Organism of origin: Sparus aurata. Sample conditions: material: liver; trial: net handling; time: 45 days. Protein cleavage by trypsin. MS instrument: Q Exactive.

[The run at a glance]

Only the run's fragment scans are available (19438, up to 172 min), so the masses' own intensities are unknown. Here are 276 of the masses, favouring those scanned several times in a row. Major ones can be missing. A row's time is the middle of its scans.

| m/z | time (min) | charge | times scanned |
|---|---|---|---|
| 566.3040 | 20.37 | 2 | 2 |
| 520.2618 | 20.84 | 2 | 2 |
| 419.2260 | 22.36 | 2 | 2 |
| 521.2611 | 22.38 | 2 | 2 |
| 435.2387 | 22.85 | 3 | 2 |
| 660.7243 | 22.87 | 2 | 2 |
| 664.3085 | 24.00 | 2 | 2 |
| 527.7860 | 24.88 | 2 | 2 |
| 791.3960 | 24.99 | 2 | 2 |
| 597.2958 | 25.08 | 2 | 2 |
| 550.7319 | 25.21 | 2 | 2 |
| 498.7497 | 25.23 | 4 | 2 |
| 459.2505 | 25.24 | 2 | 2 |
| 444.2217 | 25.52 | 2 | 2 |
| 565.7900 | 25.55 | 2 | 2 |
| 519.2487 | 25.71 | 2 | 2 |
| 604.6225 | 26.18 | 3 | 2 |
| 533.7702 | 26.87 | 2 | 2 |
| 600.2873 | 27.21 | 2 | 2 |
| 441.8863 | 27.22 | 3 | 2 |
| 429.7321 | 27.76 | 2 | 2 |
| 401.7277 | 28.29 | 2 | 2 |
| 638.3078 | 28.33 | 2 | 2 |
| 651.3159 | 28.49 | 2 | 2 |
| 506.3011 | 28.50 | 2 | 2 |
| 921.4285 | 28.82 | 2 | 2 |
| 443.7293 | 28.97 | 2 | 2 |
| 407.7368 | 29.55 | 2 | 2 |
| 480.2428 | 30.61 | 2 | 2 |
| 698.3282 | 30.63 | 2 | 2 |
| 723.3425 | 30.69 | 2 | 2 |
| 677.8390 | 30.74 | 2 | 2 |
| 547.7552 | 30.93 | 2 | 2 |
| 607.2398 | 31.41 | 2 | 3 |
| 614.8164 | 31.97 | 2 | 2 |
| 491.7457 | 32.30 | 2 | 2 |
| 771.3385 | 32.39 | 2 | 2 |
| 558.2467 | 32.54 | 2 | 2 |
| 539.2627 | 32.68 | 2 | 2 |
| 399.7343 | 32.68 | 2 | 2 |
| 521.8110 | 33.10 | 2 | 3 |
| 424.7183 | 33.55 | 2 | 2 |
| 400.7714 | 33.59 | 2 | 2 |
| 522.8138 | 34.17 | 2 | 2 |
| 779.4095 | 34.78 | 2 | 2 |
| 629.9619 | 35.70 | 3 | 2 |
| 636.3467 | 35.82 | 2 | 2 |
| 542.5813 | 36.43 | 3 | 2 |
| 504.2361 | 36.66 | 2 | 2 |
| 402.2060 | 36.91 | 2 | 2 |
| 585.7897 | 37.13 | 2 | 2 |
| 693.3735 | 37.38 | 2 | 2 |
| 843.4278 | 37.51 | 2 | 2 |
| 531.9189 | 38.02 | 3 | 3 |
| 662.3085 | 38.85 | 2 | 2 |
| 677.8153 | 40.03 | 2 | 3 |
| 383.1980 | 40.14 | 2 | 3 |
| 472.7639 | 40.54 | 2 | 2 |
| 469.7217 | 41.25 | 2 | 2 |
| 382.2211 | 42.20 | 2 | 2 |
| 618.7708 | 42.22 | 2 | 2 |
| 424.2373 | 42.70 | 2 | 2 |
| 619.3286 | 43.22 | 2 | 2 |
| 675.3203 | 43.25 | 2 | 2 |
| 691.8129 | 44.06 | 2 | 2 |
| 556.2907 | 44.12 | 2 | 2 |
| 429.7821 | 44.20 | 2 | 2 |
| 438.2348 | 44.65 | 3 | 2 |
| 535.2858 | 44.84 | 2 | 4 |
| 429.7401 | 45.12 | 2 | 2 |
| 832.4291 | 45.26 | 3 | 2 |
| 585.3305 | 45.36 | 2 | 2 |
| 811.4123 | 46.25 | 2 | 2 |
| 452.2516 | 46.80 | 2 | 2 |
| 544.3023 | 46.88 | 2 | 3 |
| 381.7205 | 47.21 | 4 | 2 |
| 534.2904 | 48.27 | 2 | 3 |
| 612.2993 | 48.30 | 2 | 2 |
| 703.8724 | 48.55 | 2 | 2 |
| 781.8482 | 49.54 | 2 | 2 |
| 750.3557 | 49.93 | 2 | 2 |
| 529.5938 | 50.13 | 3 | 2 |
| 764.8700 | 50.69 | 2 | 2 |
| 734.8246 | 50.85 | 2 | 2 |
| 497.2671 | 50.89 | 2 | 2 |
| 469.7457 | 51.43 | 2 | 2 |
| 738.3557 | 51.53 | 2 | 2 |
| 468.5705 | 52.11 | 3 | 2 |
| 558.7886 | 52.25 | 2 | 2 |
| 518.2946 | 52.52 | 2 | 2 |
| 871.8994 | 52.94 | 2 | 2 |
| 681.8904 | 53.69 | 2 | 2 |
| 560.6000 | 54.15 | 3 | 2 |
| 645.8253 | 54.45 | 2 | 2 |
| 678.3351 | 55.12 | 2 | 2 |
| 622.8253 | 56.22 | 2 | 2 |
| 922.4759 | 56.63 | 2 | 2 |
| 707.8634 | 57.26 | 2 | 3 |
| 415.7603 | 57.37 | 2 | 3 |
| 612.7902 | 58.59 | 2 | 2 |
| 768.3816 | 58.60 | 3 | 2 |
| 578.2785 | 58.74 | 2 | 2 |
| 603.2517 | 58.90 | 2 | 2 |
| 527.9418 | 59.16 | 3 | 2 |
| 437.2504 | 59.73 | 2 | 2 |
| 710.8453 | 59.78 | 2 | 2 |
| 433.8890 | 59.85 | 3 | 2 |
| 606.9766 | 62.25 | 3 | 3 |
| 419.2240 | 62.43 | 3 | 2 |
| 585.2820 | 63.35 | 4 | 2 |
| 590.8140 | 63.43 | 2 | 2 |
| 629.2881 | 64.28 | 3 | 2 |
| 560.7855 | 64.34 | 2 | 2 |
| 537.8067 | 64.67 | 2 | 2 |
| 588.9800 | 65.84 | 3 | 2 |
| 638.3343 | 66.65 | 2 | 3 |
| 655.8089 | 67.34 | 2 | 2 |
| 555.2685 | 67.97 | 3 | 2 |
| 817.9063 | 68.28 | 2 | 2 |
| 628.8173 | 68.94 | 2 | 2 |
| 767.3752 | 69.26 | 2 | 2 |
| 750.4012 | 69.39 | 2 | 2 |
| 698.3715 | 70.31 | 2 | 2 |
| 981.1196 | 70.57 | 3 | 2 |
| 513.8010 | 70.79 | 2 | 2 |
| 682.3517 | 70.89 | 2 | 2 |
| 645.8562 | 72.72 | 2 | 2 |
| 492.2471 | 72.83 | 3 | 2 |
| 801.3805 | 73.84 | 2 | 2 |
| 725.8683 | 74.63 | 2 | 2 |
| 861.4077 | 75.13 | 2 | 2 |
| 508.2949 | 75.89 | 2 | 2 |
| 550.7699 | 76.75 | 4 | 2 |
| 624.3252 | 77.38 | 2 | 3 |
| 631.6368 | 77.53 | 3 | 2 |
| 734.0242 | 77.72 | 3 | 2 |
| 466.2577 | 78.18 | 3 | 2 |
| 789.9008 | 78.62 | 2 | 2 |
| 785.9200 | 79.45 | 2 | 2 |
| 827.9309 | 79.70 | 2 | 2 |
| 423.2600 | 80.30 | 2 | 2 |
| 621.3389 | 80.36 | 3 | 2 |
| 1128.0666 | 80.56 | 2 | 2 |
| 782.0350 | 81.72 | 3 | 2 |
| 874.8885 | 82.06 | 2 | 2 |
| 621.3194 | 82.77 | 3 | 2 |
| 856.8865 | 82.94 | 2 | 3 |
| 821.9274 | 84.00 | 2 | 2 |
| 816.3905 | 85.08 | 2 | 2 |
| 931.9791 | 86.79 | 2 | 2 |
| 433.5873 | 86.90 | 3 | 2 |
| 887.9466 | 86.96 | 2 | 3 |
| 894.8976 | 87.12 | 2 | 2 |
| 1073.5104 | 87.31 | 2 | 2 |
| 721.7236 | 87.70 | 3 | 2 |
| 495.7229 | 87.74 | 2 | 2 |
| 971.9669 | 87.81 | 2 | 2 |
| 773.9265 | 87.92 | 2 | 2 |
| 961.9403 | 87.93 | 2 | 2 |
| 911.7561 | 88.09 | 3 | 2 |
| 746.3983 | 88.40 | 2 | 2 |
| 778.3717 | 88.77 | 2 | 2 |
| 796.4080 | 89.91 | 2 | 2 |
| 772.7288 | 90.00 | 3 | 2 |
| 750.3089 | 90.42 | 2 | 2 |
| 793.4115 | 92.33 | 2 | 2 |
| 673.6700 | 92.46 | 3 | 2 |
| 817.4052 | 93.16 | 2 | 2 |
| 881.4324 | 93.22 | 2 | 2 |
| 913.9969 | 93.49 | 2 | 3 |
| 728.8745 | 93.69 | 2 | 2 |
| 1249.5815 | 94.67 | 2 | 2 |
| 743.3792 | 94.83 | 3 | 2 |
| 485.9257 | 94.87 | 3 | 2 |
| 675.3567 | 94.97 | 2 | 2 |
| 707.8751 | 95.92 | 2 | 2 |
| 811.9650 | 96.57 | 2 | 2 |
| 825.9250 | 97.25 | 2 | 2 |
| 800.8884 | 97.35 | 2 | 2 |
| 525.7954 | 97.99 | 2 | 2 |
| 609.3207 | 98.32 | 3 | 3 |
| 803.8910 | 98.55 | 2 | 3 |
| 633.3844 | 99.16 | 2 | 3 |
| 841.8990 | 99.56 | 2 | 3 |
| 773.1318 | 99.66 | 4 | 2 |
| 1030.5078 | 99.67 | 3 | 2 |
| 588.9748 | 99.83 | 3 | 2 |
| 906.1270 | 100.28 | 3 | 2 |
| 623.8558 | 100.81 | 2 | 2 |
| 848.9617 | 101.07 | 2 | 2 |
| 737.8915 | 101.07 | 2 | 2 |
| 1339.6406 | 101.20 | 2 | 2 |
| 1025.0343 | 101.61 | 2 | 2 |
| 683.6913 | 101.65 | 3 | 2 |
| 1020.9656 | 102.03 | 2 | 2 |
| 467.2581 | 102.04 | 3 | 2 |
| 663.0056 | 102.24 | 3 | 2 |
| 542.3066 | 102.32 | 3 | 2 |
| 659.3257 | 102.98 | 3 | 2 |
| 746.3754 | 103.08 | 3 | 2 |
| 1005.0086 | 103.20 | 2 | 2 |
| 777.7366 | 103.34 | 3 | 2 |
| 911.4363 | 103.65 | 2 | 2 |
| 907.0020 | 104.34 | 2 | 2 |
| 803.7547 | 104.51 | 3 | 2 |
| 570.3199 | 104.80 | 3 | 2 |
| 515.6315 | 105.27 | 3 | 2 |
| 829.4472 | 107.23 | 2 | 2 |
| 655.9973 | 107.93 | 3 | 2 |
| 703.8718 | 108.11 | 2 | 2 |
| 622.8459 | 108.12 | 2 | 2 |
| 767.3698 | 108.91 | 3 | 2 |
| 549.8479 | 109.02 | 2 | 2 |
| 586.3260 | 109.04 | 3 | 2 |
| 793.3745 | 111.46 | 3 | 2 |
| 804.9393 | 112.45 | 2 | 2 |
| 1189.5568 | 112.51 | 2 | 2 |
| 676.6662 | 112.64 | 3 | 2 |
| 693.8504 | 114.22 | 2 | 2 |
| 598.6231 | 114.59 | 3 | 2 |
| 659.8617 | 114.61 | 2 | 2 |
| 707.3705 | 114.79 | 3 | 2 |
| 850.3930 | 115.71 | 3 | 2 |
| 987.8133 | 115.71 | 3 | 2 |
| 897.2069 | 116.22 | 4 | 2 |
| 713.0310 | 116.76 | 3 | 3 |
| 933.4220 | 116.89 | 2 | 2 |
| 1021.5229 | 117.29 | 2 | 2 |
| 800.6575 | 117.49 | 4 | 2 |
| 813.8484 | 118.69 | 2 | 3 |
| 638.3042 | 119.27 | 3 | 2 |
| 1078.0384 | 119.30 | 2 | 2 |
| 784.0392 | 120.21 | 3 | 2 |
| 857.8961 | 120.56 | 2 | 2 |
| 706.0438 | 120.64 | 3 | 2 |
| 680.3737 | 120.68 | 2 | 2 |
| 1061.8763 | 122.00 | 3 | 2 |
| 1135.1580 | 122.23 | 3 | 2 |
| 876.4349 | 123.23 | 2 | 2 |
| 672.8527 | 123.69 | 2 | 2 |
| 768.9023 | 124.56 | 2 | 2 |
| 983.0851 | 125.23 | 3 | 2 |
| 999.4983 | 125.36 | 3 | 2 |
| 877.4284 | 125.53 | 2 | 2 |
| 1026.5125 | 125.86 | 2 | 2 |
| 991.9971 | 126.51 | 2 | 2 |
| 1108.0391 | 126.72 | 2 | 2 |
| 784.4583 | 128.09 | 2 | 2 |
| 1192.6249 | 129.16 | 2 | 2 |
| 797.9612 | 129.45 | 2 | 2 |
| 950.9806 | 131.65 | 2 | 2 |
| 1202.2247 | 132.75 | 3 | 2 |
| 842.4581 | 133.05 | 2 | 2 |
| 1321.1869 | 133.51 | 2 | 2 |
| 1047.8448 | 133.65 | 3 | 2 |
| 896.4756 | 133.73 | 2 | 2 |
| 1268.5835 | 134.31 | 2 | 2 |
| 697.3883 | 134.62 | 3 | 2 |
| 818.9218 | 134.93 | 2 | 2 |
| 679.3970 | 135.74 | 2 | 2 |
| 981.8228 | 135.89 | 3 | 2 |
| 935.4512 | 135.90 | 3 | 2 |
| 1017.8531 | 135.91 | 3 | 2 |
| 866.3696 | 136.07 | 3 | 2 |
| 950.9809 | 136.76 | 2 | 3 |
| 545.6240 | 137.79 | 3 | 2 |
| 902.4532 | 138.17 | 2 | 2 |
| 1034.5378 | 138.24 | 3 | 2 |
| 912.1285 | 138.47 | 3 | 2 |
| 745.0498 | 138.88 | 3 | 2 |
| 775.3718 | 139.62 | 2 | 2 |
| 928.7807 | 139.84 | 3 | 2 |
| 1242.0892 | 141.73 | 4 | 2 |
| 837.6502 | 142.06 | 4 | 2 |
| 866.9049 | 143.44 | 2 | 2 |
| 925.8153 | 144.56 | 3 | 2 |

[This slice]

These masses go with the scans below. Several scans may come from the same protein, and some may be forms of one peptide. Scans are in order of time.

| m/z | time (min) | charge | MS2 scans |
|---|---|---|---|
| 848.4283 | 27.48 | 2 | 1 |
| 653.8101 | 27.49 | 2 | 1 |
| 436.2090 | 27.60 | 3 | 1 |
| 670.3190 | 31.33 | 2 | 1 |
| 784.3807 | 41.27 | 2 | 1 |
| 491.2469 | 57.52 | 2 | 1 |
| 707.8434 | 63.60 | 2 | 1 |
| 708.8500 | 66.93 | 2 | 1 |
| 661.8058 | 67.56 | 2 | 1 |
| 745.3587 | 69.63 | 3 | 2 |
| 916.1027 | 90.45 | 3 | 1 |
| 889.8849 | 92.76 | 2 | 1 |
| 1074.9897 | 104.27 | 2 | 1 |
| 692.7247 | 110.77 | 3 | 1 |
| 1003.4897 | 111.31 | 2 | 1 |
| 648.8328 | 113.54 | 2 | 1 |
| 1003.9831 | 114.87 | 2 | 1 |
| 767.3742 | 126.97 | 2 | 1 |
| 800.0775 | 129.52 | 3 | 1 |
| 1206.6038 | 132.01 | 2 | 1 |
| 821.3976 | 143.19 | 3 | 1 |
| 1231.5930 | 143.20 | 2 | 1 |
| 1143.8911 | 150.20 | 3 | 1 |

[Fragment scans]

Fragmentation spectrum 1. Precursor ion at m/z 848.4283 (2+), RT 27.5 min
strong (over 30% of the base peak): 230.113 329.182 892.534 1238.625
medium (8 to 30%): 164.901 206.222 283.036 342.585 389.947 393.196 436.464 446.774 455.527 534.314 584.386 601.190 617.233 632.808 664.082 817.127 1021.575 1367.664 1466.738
Peptide: TQVEGC[+57.0215]EPPNPAIRK
Probability: 90%
Assigned peaks: 230.113 (b2), 329.182 (b3), 446.774 (y8^2), 584.386 (y5), 892.534 (y8), 1021.575 (y9), 1238.625 (y11), 1367.664 (y12), 1466.738 (y13)

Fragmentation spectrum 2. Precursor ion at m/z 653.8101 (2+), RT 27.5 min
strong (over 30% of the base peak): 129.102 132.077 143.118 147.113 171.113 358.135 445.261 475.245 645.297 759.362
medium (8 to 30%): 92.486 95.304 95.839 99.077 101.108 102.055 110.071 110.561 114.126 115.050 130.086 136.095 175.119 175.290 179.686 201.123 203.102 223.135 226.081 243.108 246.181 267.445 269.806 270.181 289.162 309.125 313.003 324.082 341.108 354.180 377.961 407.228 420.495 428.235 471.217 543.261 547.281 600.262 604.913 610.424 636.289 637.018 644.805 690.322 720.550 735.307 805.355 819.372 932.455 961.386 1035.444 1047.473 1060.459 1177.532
Peptide: NQDLEFDRNR
Probability: 99%
Assigned peaks: 102.055 (imm(E)), 175.119 (y1), 226.081 (b2-NH3), 243.108 (b2), 289.162 (y2), 341.108 (b3-NH3), 354.180 (y5^2), 358.135 (b3), 428.235 (y3-NH3), 445.261 (y3), 471.217 (b4), 475.245 (y7^2), 543.261 (y4-NH3), 600.262 (b5), 644.805 (prec-H2O^2), 645.297 (prec-NH3^2), 819.372 (y6-NH3), 932.455 (y7-NH3), 1047.473 (y8-NH3)

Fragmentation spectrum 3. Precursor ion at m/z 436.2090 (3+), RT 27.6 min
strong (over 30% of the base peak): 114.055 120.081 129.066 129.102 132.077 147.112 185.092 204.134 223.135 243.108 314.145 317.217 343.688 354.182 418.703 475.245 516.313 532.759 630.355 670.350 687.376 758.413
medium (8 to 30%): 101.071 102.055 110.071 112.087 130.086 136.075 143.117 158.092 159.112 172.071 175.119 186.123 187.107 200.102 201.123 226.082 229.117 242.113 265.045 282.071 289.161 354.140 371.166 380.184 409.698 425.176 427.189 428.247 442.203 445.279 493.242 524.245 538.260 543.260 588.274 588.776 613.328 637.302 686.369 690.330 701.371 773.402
The same neutral mass as scan 2, in a different charge state and at about the same time. Shared peaks include scan 2's b2, y1, y2, y5^2 and y7^2.
Peptide: NQDLEFDRNR
Probability: 99%
Assigned peaks: 101.071 (imm(Q)), 102.055 (imm(E)), 112.087 (imm(R-NH3)), 120.081 (imm(F)), 158.092 (y1-NH3), 175.119 (y1), 223.135 (y3^2), 226.082 (b2-NH3), 243.108 (b2), 289.161 (y2), 354.182 (y5^2), 409.698 (y6-H2O^2), 418.703 (y6^2), 475.245 (y7^2), 524.245 (y8-NH3^2), 532.759 (y8^2), 543.260 (y4-NH3), 588.274 (y9-NH3^2), 588.776 (y9-NH3^2 M+1), 690.330 (y5-NH3)

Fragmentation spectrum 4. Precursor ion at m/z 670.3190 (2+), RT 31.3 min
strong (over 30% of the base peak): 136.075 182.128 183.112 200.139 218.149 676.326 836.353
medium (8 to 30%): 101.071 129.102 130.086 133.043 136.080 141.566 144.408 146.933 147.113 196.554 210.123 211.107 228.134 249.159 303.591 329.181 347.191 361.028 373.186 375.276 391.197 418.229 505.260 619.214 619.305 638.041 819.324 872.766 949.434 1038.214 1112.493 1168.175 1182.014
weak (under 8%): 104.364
Peptide: QVYLC[+57.0215]GNSAEAK
Probability: 99%
Assigned peaks: 101.071 (a1), 129.102 (y1-H2O), 130.086 (y1-NH3), 133.043 (imm(C(cam))), 136.075 (imm(Y)), 147.113 (y1), 200.139 (a2), 210.123 (b2-H2O), 211.107 (b2-NH3), 218.149 (y2), 228.134 (b2), 329.181 (y3-H2O), 347.191 (y3), 373.186 (b3-H2O), 391.197 (b3), 418.229 (y4), 505.260 (y5), 619.305 (y6), 676.326 (y7), 819.324 (y8-NH3), 836.353 (y8), 949.434 (y9), 1112.493 (y10)

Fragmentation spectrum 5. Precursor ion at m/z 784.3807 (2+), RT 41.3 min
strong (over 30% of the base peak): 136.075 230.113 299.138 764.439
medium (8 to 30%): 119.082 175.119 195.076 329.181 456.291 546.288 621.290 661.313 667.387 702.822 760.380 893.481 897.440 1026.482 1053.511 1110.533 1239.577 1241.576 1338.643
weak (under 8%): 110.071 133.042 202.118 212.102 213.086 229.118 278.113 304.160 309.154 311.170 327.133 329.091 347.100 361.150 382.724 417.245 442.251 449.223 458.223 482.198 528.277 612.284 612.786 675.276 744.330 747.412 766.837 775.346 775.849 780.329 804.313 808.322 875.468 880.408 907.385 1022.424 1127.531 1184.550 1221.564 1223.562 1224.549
Compared with scan 1, this peptide measures about 128.10 Da lighter. The peaks in common include scan 1's b2 and b3. Moved by the same mass, divided by the ion's charge: scan 1's y5 to 456.291 (y4 here), y8 to 764.439 (y7 here), y8^2 to 382.724 (y7^2 here), y9 to 893.481 (y8 here), y11 to 1110.533 (y10 here).
Peptide: TQVEGC[+57.0215]EPPNPAIR
Probability: 99%
Assigned peaks: 133.042 (imm(C(cam))), 175.119 (y1), 202.118 (a2), 212.102 (b2-H2O), 213.086 (b2-NH3), 229.118 (int. VE), 230.113 (b2), 309.154 (int. PPN), 311.170 (b3-H2O), 329.091 (int. EGC[+57.0215]-H2O), 329.181 (b3), 347.100 (int. EGC[+57.0215]), 382.724 (y7^2), 456.291 (y4), 458.223 (b4), 661.313 (y12-NH3^2), 667.387 (y6), 675.276 (b6), 747.412 (y7-NH3), 764.439 (y7), 804.313 (b7), 875.468 (y8-H2O), 893.481 (y8), 1053.511 (y9), 1110.533 (y10), 1221.564 (y11-H2O), 1239.577 (y11), 1338.643 (y12)
Likely co-fragmented peptide: YYGGTEHVDELER/2 at m/z 784.36, with 304.160 (y2), 327.133 (b2), 417.245 (y3), 546.288 (y4), 760.380 (y6), 808.322 (b7), 897.440 (y7), 1022.424 (b9), 1026.482 (y8), 1127.531 (y9), 1184.550 (y10), 1241.576 (y11)

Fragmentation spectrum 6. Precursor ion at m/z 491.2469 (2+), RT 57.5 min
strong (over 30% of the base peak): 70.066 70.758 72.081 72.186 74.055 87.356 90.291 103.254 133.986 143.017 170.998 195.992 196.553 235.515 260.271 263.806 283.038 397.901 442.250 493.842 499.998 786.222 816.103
Peptide: no peptide assigned

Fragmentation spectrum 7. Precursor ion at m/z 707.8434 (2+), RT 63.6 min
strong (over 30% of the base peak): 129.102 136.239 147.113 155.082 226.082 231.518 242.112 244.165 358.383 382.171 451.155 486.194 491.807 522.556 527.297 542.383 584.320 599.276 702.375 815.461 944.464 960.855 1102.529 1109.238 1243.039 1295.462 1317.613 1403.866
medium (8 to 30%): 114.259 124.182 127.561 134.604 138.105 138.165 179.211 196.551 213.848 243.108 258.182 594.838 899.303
Peptide: PGSASASC[+57.0215]LGPWPK
Probability: 99%
Assigned peaks: 129.102 (y1-H2O), 147.113 (y1), 155.082 (b2), 242.112 (b3), 244.165 (y2), 382.171 (b5-H2O), 527.297 (y4), 584.320 (y5), 944.464 (y8), 1102.529 (y10), 1317.613 (y13)

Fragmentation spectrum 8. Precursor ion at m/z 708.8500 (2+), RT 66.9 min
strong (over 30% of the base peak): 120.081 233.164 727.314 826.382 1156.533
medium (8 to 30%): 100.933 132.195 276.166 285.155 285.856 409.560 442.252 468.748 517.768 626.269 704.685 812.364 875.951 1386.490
Peptide: FLSGSVVTYQC[+57.0215]R
Probability: 90%
Assigned peaks: 120.081 (imm(F)), 233.164 (a2), 626.269 (y4), 727.314 (y5), 826.382 (y6), 1156.533 (y10)

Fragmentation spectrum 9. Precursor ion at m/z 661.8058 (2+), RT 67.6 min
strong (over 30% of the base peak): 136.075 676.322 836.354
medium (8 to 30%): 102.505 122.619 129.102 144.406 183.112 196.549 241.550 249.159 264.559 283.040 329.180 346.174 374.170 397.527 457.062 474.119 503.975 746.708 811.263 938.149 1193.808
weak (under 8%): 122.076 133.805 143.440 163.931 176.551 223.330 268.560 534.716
Compared with scan 4, the neutral mass is about 17.03 Da lighter. Recurring here: scan 4's y7 and y8. Moved by the same mass: scan 4's b3 to 374.170.
Peptide: [-17.0265]-QVYLC[+57.0215]GNSAEAK
Probability: 90%
Assigned peaks: 129.102 (y1-H2O), 136.075 (imm(Y)), 183.112 (a2), 329.180 (y3-H2O), 346.174 (a3), 374.170 (b3), 676.322 (y7), 836.354 (y8)

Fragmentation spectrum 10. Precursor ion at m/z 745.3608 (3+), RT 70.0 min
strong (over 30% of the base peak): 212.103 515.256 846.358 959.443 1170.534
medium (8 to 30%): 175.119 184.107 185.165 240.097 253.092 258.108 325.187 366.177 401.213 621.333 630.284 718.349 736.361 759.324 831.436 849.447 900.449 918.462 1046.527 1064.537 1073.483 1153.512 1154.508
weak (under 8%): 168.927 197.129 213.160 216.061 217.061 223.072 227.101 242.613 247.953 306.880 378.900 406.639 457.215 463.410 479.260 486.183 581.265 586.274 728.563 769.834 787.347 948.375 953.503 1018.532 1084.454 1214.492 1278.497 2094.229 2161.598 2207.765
Peptide: EQIIHDLSQPNISEDNPER
Probability: 99%
Assigned peaks: 175.119 (y1), 184.107 (int. PN-CO), 212.103 (int. PN), 227.101 (int. PE), 240.097 (b2-H2O), 253.092 (int. HD), 258.108 (b2), 325.187 (int. PNI), 366.177 (int. IHD), 401.213 (y3), 479.260 (int. IIHD), 515.256 (y4), 621.333 (b5), 630.284 (y5), 718.349 (b6-H2O), 736.361 (b6), 759.324 (y6), 831.436 (b7-H2O), 846.358 (y7), 849.447 (b7), 918.462 (b8-H2O), 959.443 (y8), 1046.527 (b9-H2O), 1064.537 (b9), 1073.483 (y9), 1153.512 (y10-NH3), 1154.508 (y10-NH3 M+1), 1170.534 (y10)

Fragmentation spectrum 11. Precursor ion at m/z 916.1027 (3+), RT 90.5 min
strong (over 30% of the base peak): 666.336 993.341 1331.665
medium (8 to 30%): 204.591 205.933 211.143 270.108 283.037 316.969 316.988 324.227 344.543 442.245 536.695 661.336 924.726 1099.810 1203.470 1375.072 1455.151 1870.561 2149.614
Peptide: QC[+57.0215]TDC[+57.0215]GAAEPLLVPGDLTDEETVKK
Probability: 60%
Assigned peaks: 270.108 (int. PGD), 324.227 (int. PLL), 666.336 (y12^2), 993.341 (b9), 1203.470 (b11), 1331.665 (y12)

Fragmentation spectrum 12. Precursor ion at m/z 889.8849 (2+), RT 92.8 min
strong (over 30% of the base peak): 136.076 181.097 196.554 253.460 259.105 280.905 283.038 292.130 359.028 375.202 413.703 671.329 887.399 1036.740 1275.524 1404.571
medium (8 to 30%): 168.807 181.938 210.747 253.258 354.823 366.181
Peptide: VFQEC[+57.0215]NNESFWYR
Probability: 90%
Assigned peaks: 136.076 (imm(Y)), 375.202 (b3), 671.329 (y4), 887.399 (y6), 1275.524 (y9), 1404.571 (y10)

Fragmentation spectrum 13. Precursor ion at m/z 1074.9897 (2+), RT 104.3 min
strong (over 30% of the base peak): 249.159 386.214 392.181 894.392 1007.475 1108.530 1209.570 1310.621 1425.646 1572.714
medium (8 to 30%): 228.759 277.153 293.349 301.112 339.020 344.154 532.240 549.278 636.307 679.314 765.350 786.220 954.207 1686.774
Peptide: LYDANFDTTTLEESYPGGR
Probability: 99%
Assigned peaks: 249.159 (a2), 277.153 (b2), 301.112 (int. DAN), 386.214 (y4), 392.181 (b3), 549.278 (y5), 636.307 (y6), 765.350 (y7), 894.392 (y8), 1007.475 (y9), 1108.530 (y10), 1209.570 (y11), 1310.621 (y12), 1425.646 (y13), 1572.714 (y14), 1686.774 (y15)

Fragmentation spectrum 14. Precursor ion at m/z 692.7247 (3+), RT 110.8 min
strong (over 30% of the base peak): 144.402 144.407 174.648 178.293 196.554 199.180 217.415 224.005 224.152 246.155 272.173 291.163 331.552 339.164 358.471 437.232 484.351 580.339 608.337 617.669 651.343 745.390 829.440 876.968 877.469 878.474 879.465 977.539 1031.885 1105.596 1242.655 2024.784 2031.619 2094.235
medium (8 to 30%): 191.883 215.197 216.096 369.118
Peptide: IIPPGSGIVHQVNLEYLAR
Probability: 90%
Assigned peaks: 199.180 (a2), 246.155 (y2), 339.164 (int. PPGS), 651.343 (y5), 876.968 (y16^2), 877.469 (y16^2 M+1), 878.474 (y7), 977.539 (y8), 1105.596 (y9), 1242.655 (y10)

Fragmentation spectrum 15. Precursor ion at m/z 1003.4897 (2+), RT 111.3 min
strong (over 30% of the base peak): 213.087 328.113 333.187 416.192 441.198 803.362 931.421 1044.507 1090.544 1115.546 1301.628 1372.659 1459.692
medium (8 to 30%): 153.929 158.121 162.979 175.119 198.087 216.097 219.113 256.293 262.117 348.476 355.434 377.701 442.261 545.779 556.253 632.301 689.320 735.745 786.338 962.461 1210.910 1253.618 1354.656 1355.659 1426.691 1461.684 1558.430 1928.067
Peptide: AFNTLSAWALQNGPSDASR
Probability: 99%
Assigned peaks: 175.119 (y1), 198.087 (int. NT-H2O), 216.097 (int. NT), 219.113 (b2), 262.117 (int. FN), 333.187 (y3), 416.192 (b4-H2O), 632.301 (y6), 689.320 (y7), 786.338 (y8-NH3), 803.362 (y8), 931.421 (y9), 1044.507 (y10), 1115.546 (y11), 1301.628 (y12), 1354.656 (y13-H2O), 1355.659 (y13-H2O M+1), 1372.659 (y13), 1459.692 (y14)

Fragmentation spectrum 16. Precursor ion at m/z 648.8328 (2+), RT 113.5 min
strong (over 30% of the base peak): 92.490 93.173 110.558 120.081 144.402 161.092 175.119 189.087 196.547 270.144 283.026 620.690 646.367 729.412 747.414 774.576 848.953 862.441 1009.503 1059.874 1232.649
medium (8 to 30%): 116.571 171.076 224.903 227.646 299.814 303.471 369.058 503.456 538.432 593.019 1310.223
Peptide: TSVFDTTLAWR
Probability: 99%
Assigned peaks: 120.081 (imm(F)), 161.092 (a2), 171.076 (b2-H2O), 175.119 (y1), 189.087 (b2), 270.144 (b3-H2O), 646.367 (y5), 747.414 (y6), 862.441 (y7), 1009.503 (y8)

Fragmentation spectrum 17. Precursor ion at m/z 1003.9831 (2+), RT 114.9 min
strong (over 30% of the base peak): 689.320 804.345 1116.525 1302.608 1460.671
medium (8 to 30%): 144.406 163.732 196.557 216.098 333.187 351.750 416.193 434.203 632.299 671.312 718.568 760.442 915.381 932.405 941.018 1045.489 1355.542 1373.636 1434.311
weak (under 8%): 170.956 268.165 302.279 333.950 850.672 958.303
Relative to scan 15, the neutral mass is about 0.99 Da heavier. The peaks in common include scan 15's y3, y6 and y7. Shifted by that mass: that scan's y8 to 804.345, y9 to 932.405, y10 to 1045.489, y11 to 1116.525, y12 to 1302.608.
Peptide: AFNTLSAWALQN[+0.9840]GPSDASR
Probability: 99%
Assigned peaks: 216.098 (int. NT), 333.187 (y3), 416.193 (b4-H2O), 434.203 (b4), 632.299 (y6), 671.312 (y7-H2O), 689.320 (y7), 804.345 (y8), 915.381 (y9-NH3), 932.405 (y9), 1045.489 (y10), 1116.525 (y11), 1302.608 (y12), 1373.636 (y13), 1460.671 (y14)

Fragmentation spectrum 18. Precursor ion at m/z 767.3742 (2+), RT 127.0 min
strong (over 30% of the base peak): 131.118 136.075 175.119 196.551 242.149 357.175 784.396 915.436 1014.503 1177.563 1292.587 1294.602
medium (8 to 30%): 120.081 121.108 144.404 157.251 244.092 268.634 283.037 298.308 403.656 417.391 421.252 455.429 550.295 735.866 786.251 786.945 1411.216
Peptide: IQDYVMSFEFVR
Probability: 99%
Assigned peaks: 120.081 (imm(F)), 136.075 (imm(Y)), 175.119 (y1), 242.149 (b2), 244.092 (int. QD), 357.175 (b3), 421.252 (y3), 550.295 (y4), 784.396 (y6), 915.436 (y7), 1014.503 (y8), 1177.563 (y9), 1292.587 (y10)

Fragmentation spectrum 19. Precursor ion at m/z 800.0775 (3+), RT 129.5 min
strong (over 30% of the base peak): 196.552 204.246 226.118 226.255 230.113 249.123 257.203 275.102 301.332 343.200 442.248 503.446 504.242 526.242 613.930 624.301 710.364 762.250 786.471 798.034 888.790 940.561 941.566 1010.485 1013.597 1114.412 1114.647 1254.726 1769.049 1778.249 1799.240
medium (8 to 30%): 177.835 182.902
Peptide: no confident match

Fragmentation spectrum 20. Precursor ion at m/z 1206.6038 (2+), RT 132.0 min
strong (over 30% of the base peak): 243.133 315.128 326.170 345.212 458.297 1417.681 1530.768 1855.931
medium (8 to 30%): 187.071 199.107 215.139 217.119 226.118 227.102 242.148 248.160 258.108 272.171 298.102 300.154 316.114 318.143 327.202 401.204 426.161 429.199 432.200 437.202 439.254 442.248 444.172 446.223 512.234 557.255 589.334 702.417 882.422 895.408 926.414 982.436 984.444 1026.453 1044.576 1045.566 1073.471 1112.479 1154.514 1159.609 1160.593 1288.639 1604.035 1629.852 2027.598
Peptide: IEGEQPEVLEEDNLDLMLPTK
Probability: 90%
Assigned peaks: 187.071 (int. EG), 199.107 (int. PT), 215.139 (a2), 226.118 (int. QP), 227.102 (int. PE), 243.133 (b2), 248.160 (y2), 258.108 (int. EQ), 298.102 (int. EGE-H2O), 300.154 (b3), 315.128 (int. GEQ), 316.114 (int. EGE), 326.170 (int. PEV), 327.202 (y3-H2O), 345.212 (y3), 401.204 (a4), 429.199 (b4), 439.254 (int. PEVL), 444.172 (int. EGEQ), 458.297 (y4), 557.255 (b5), 589.334 (y5), 702.417 (y6), 882.422 (b8), 1044.576 (y9), 1159.609 (y10), 1288.639 (y11), 1417.681 (y12), 1530.768 (y13), 1629.852 (y14), 1855.931 (y16)

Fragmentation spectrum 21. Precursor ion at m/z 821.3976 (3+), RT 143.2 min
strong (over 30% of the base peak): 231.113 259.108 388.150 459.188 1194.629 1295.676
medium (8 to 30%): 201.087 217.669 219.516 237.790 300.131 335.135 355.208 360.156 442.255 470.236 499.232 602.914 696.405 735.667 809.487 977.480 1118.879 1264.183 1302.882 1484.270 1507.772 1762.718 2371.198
Peptide: [-17.0265]-QFEAVYGNQFTPC[+57.0215]QLLLDHAK
Probability: 90%
Assigned peaks: 201.087 (int. EA), 231.113 (a2), 259.108 (b2), 300.131 (int. GNQ), 335.135 (int. YGN), 355.208 (y3), 360.156 (a3), 388.150 (b3), 459.188 (b4), 470.236 (y4), 499.232 (int. PC[+57.0215]QL), 696.405 (y6), 809.487 (y7), 1194.629 (y10), 1295.676 (y11)

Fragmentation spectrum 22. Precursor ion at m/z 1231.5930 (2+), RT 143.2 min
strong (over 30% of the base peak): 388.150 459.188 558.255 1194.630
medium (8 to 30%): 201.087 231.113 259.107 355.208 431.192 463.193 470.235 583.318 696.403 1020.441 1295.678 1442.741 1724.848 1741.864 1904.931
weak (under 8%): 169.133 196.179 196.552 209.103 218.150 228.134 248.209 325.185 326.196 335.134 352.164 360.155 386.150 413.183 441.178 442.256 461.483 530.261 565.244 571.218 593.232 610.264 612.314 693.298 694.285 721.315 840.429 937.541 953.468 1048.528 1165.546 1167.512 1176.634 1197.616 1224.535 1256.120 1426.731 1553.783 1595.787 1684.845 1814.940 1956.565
Same neutral mass as scan 21, in a different charge state and at about the same time. Shared peaks include scan 21's b2, b3, b4, y3, y4, y6, y10 and y11.
Peptide: [-17.0265]-QFEAVYGNQFTPC[+57.0215]QLLLDHAK
Probability: 99%
Assigned peaks: 201.087 (int. EA), 209.103 (int. HA), 218.150 (y2), 231.113 (a2), 259.107 (b2), 335.134 (int. YGN), 355.208 (y3), 360.155 (a3), 386.150 (int. PC[+57.0215]Q), 388.150 (b3), 431.192 (a4), 441.178 (b4-H2O), 459.188 (b4), 463.193 (int. YGNQ), 470.235 (y4), 530.261 (a5), 558.255 (b5), 583.318 (y5), 612.314 (int. PC[+57.0215]QLL), 696.403 (y6), 721.315 (b6), 937.541 (y8), 1020.441 (b9), 1167.512 (b10), 1194.630 (y10), 1295.678 (y11), 1442.741 (y12), 1553.783 (y13-NH3), 1684.845 (y14), 1724.848 (y15-NH3), 1741.864 (y15), 1904.931 (y16)

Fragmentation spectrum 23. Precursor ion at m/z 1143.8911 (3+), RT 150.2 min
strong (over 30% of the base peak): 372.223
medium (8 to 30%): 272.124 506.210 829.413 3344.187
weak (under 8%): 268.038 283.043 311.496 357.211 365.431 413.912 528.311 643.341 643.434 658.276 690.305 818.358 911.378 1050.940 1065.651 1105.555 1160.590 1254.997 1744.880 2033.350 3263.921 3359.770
Peptide: DVGIIAMELYFPSQYVDQAELEQFDGVPAGK
Probability: 60%
Assigned peaks: 272.124 (b3), 372.223 (y4), 528.311 (y6), 643.341 (y7), 690.305 (int. PSQYVD), 829.413 (b8), 1105.555 (b10), 1160.590 (y11)

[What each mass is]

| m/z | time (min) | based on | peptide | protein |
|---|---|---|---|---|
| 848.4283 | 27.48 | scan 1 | TQVEGC[+57.0215]EPPNPAIRK | GYS2 |
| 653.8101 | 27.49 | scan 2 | NQDLEFDRNR | ACO1 |
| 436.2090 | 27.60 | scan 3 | NQDLEFDRNR | ACO1 |
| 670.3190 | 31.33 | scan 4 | QVYLC[+57.0215]GNSAEAK | STEAP4 |
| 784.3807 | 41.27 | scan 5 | TQVEGC[+57.0215]EPPNPAIR | GYS2 |
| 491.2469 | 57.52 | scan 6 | unassigned | - |
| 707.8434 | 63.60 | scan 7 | PGSASASC[+57.0215]LGPWPK | HMGCS1 |
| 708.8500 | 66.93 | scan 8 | FLSGSVVTYQC[+57.0215]R | Sushi domain-containing protein (A0A671VP38) |
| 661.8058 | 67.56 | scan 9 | [-17.0265]-QVYLC[+57.0215]GNSAEAK | STEAP4 |
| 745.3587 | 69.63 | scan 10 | EQIIHDLSQPNISEDNPER | UGDH |
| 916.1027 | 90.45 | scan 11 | QC[+57.0215]TDC[+57.0215]GAAEPLLVPGDLTDEETVKK (uncertain) | Zgc:101858 (A0A671XMP5), if the peptide is right |
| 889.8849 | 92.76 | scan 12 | VFQEC[+57.0215]NNESFWYR | ociad1 |
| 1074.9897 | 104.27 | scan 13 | LYDANFDTTTLEESYPGGR | Sushi domain-containing protein (A0A671VP38) |
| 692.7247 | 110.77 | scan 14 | IIPPGSGIVHQVNLEYLAR | ACO1 |
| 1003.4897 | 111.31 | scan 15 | AFNTLSAWALQNGPSDASR | STEAP4 |
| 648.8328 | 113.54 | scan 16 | TSVFDTTLAWR | STEAP4 |
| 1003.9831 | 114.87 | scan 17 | AFNTLSAWALQN[+0.9840]GPSDASR | STEAP4 |
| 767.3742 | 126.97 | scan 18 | IQDYVMSFEFVR | HADHA |
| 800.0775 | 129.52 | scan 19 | unassigned | - |
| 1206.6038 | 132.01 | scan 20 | IEGEQPEVLEEDNLDLMLPTK | EIF2S2 |
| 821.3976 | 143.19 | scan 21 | [-17.0265]-QFEAVYGNQFTPC[+57.0215]QLLLDHAK | HADHA |
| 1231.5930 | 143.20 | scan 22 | [-17.0265]-QFEAVYGNQFTPC[+57.0215]QLLLDHAK | HADHA |
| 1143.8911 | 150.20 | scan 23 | DVGIIAMELYFPSQYVDQAELEQFDGVPAGK (uncertain) | HMGCS1, if the peptide is right |

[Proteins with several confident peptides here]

- Scans 1 and 5: 2 peptides of Glycogen [starch] synthase (GYS2, A0A671V7A9). These scans cover residues 77-91 of its 704 residues.
- Scans 2, 3 and 14: 2 peptides of Cytoplasmic aconitate hydratase (ACO1, A0A671UBD4). These scans cover residues 155-164 and 182-200 of its 903 residues.
- Scans 4, 9, 15, 16 and 17: 3 peptides of STEAP family member 4 (STEAP4, A0A671TTR3). These scans cover residues 146-176 and 347-357 of its 481 residues.
- Scans 8 and 13: 2 peptides of Sushi domain-containing protein (A0A671VP38). These scans cover residues 35-53 and 675-686 of its 1198 residues.
- Scans 18, 21 and 22: 2 peptides of Trifunctional enzyme subunit alpha, mitochondrial (HADHA, A0A671Z208). These scans cover residues 268-279 and 735-755 of its 763 residues.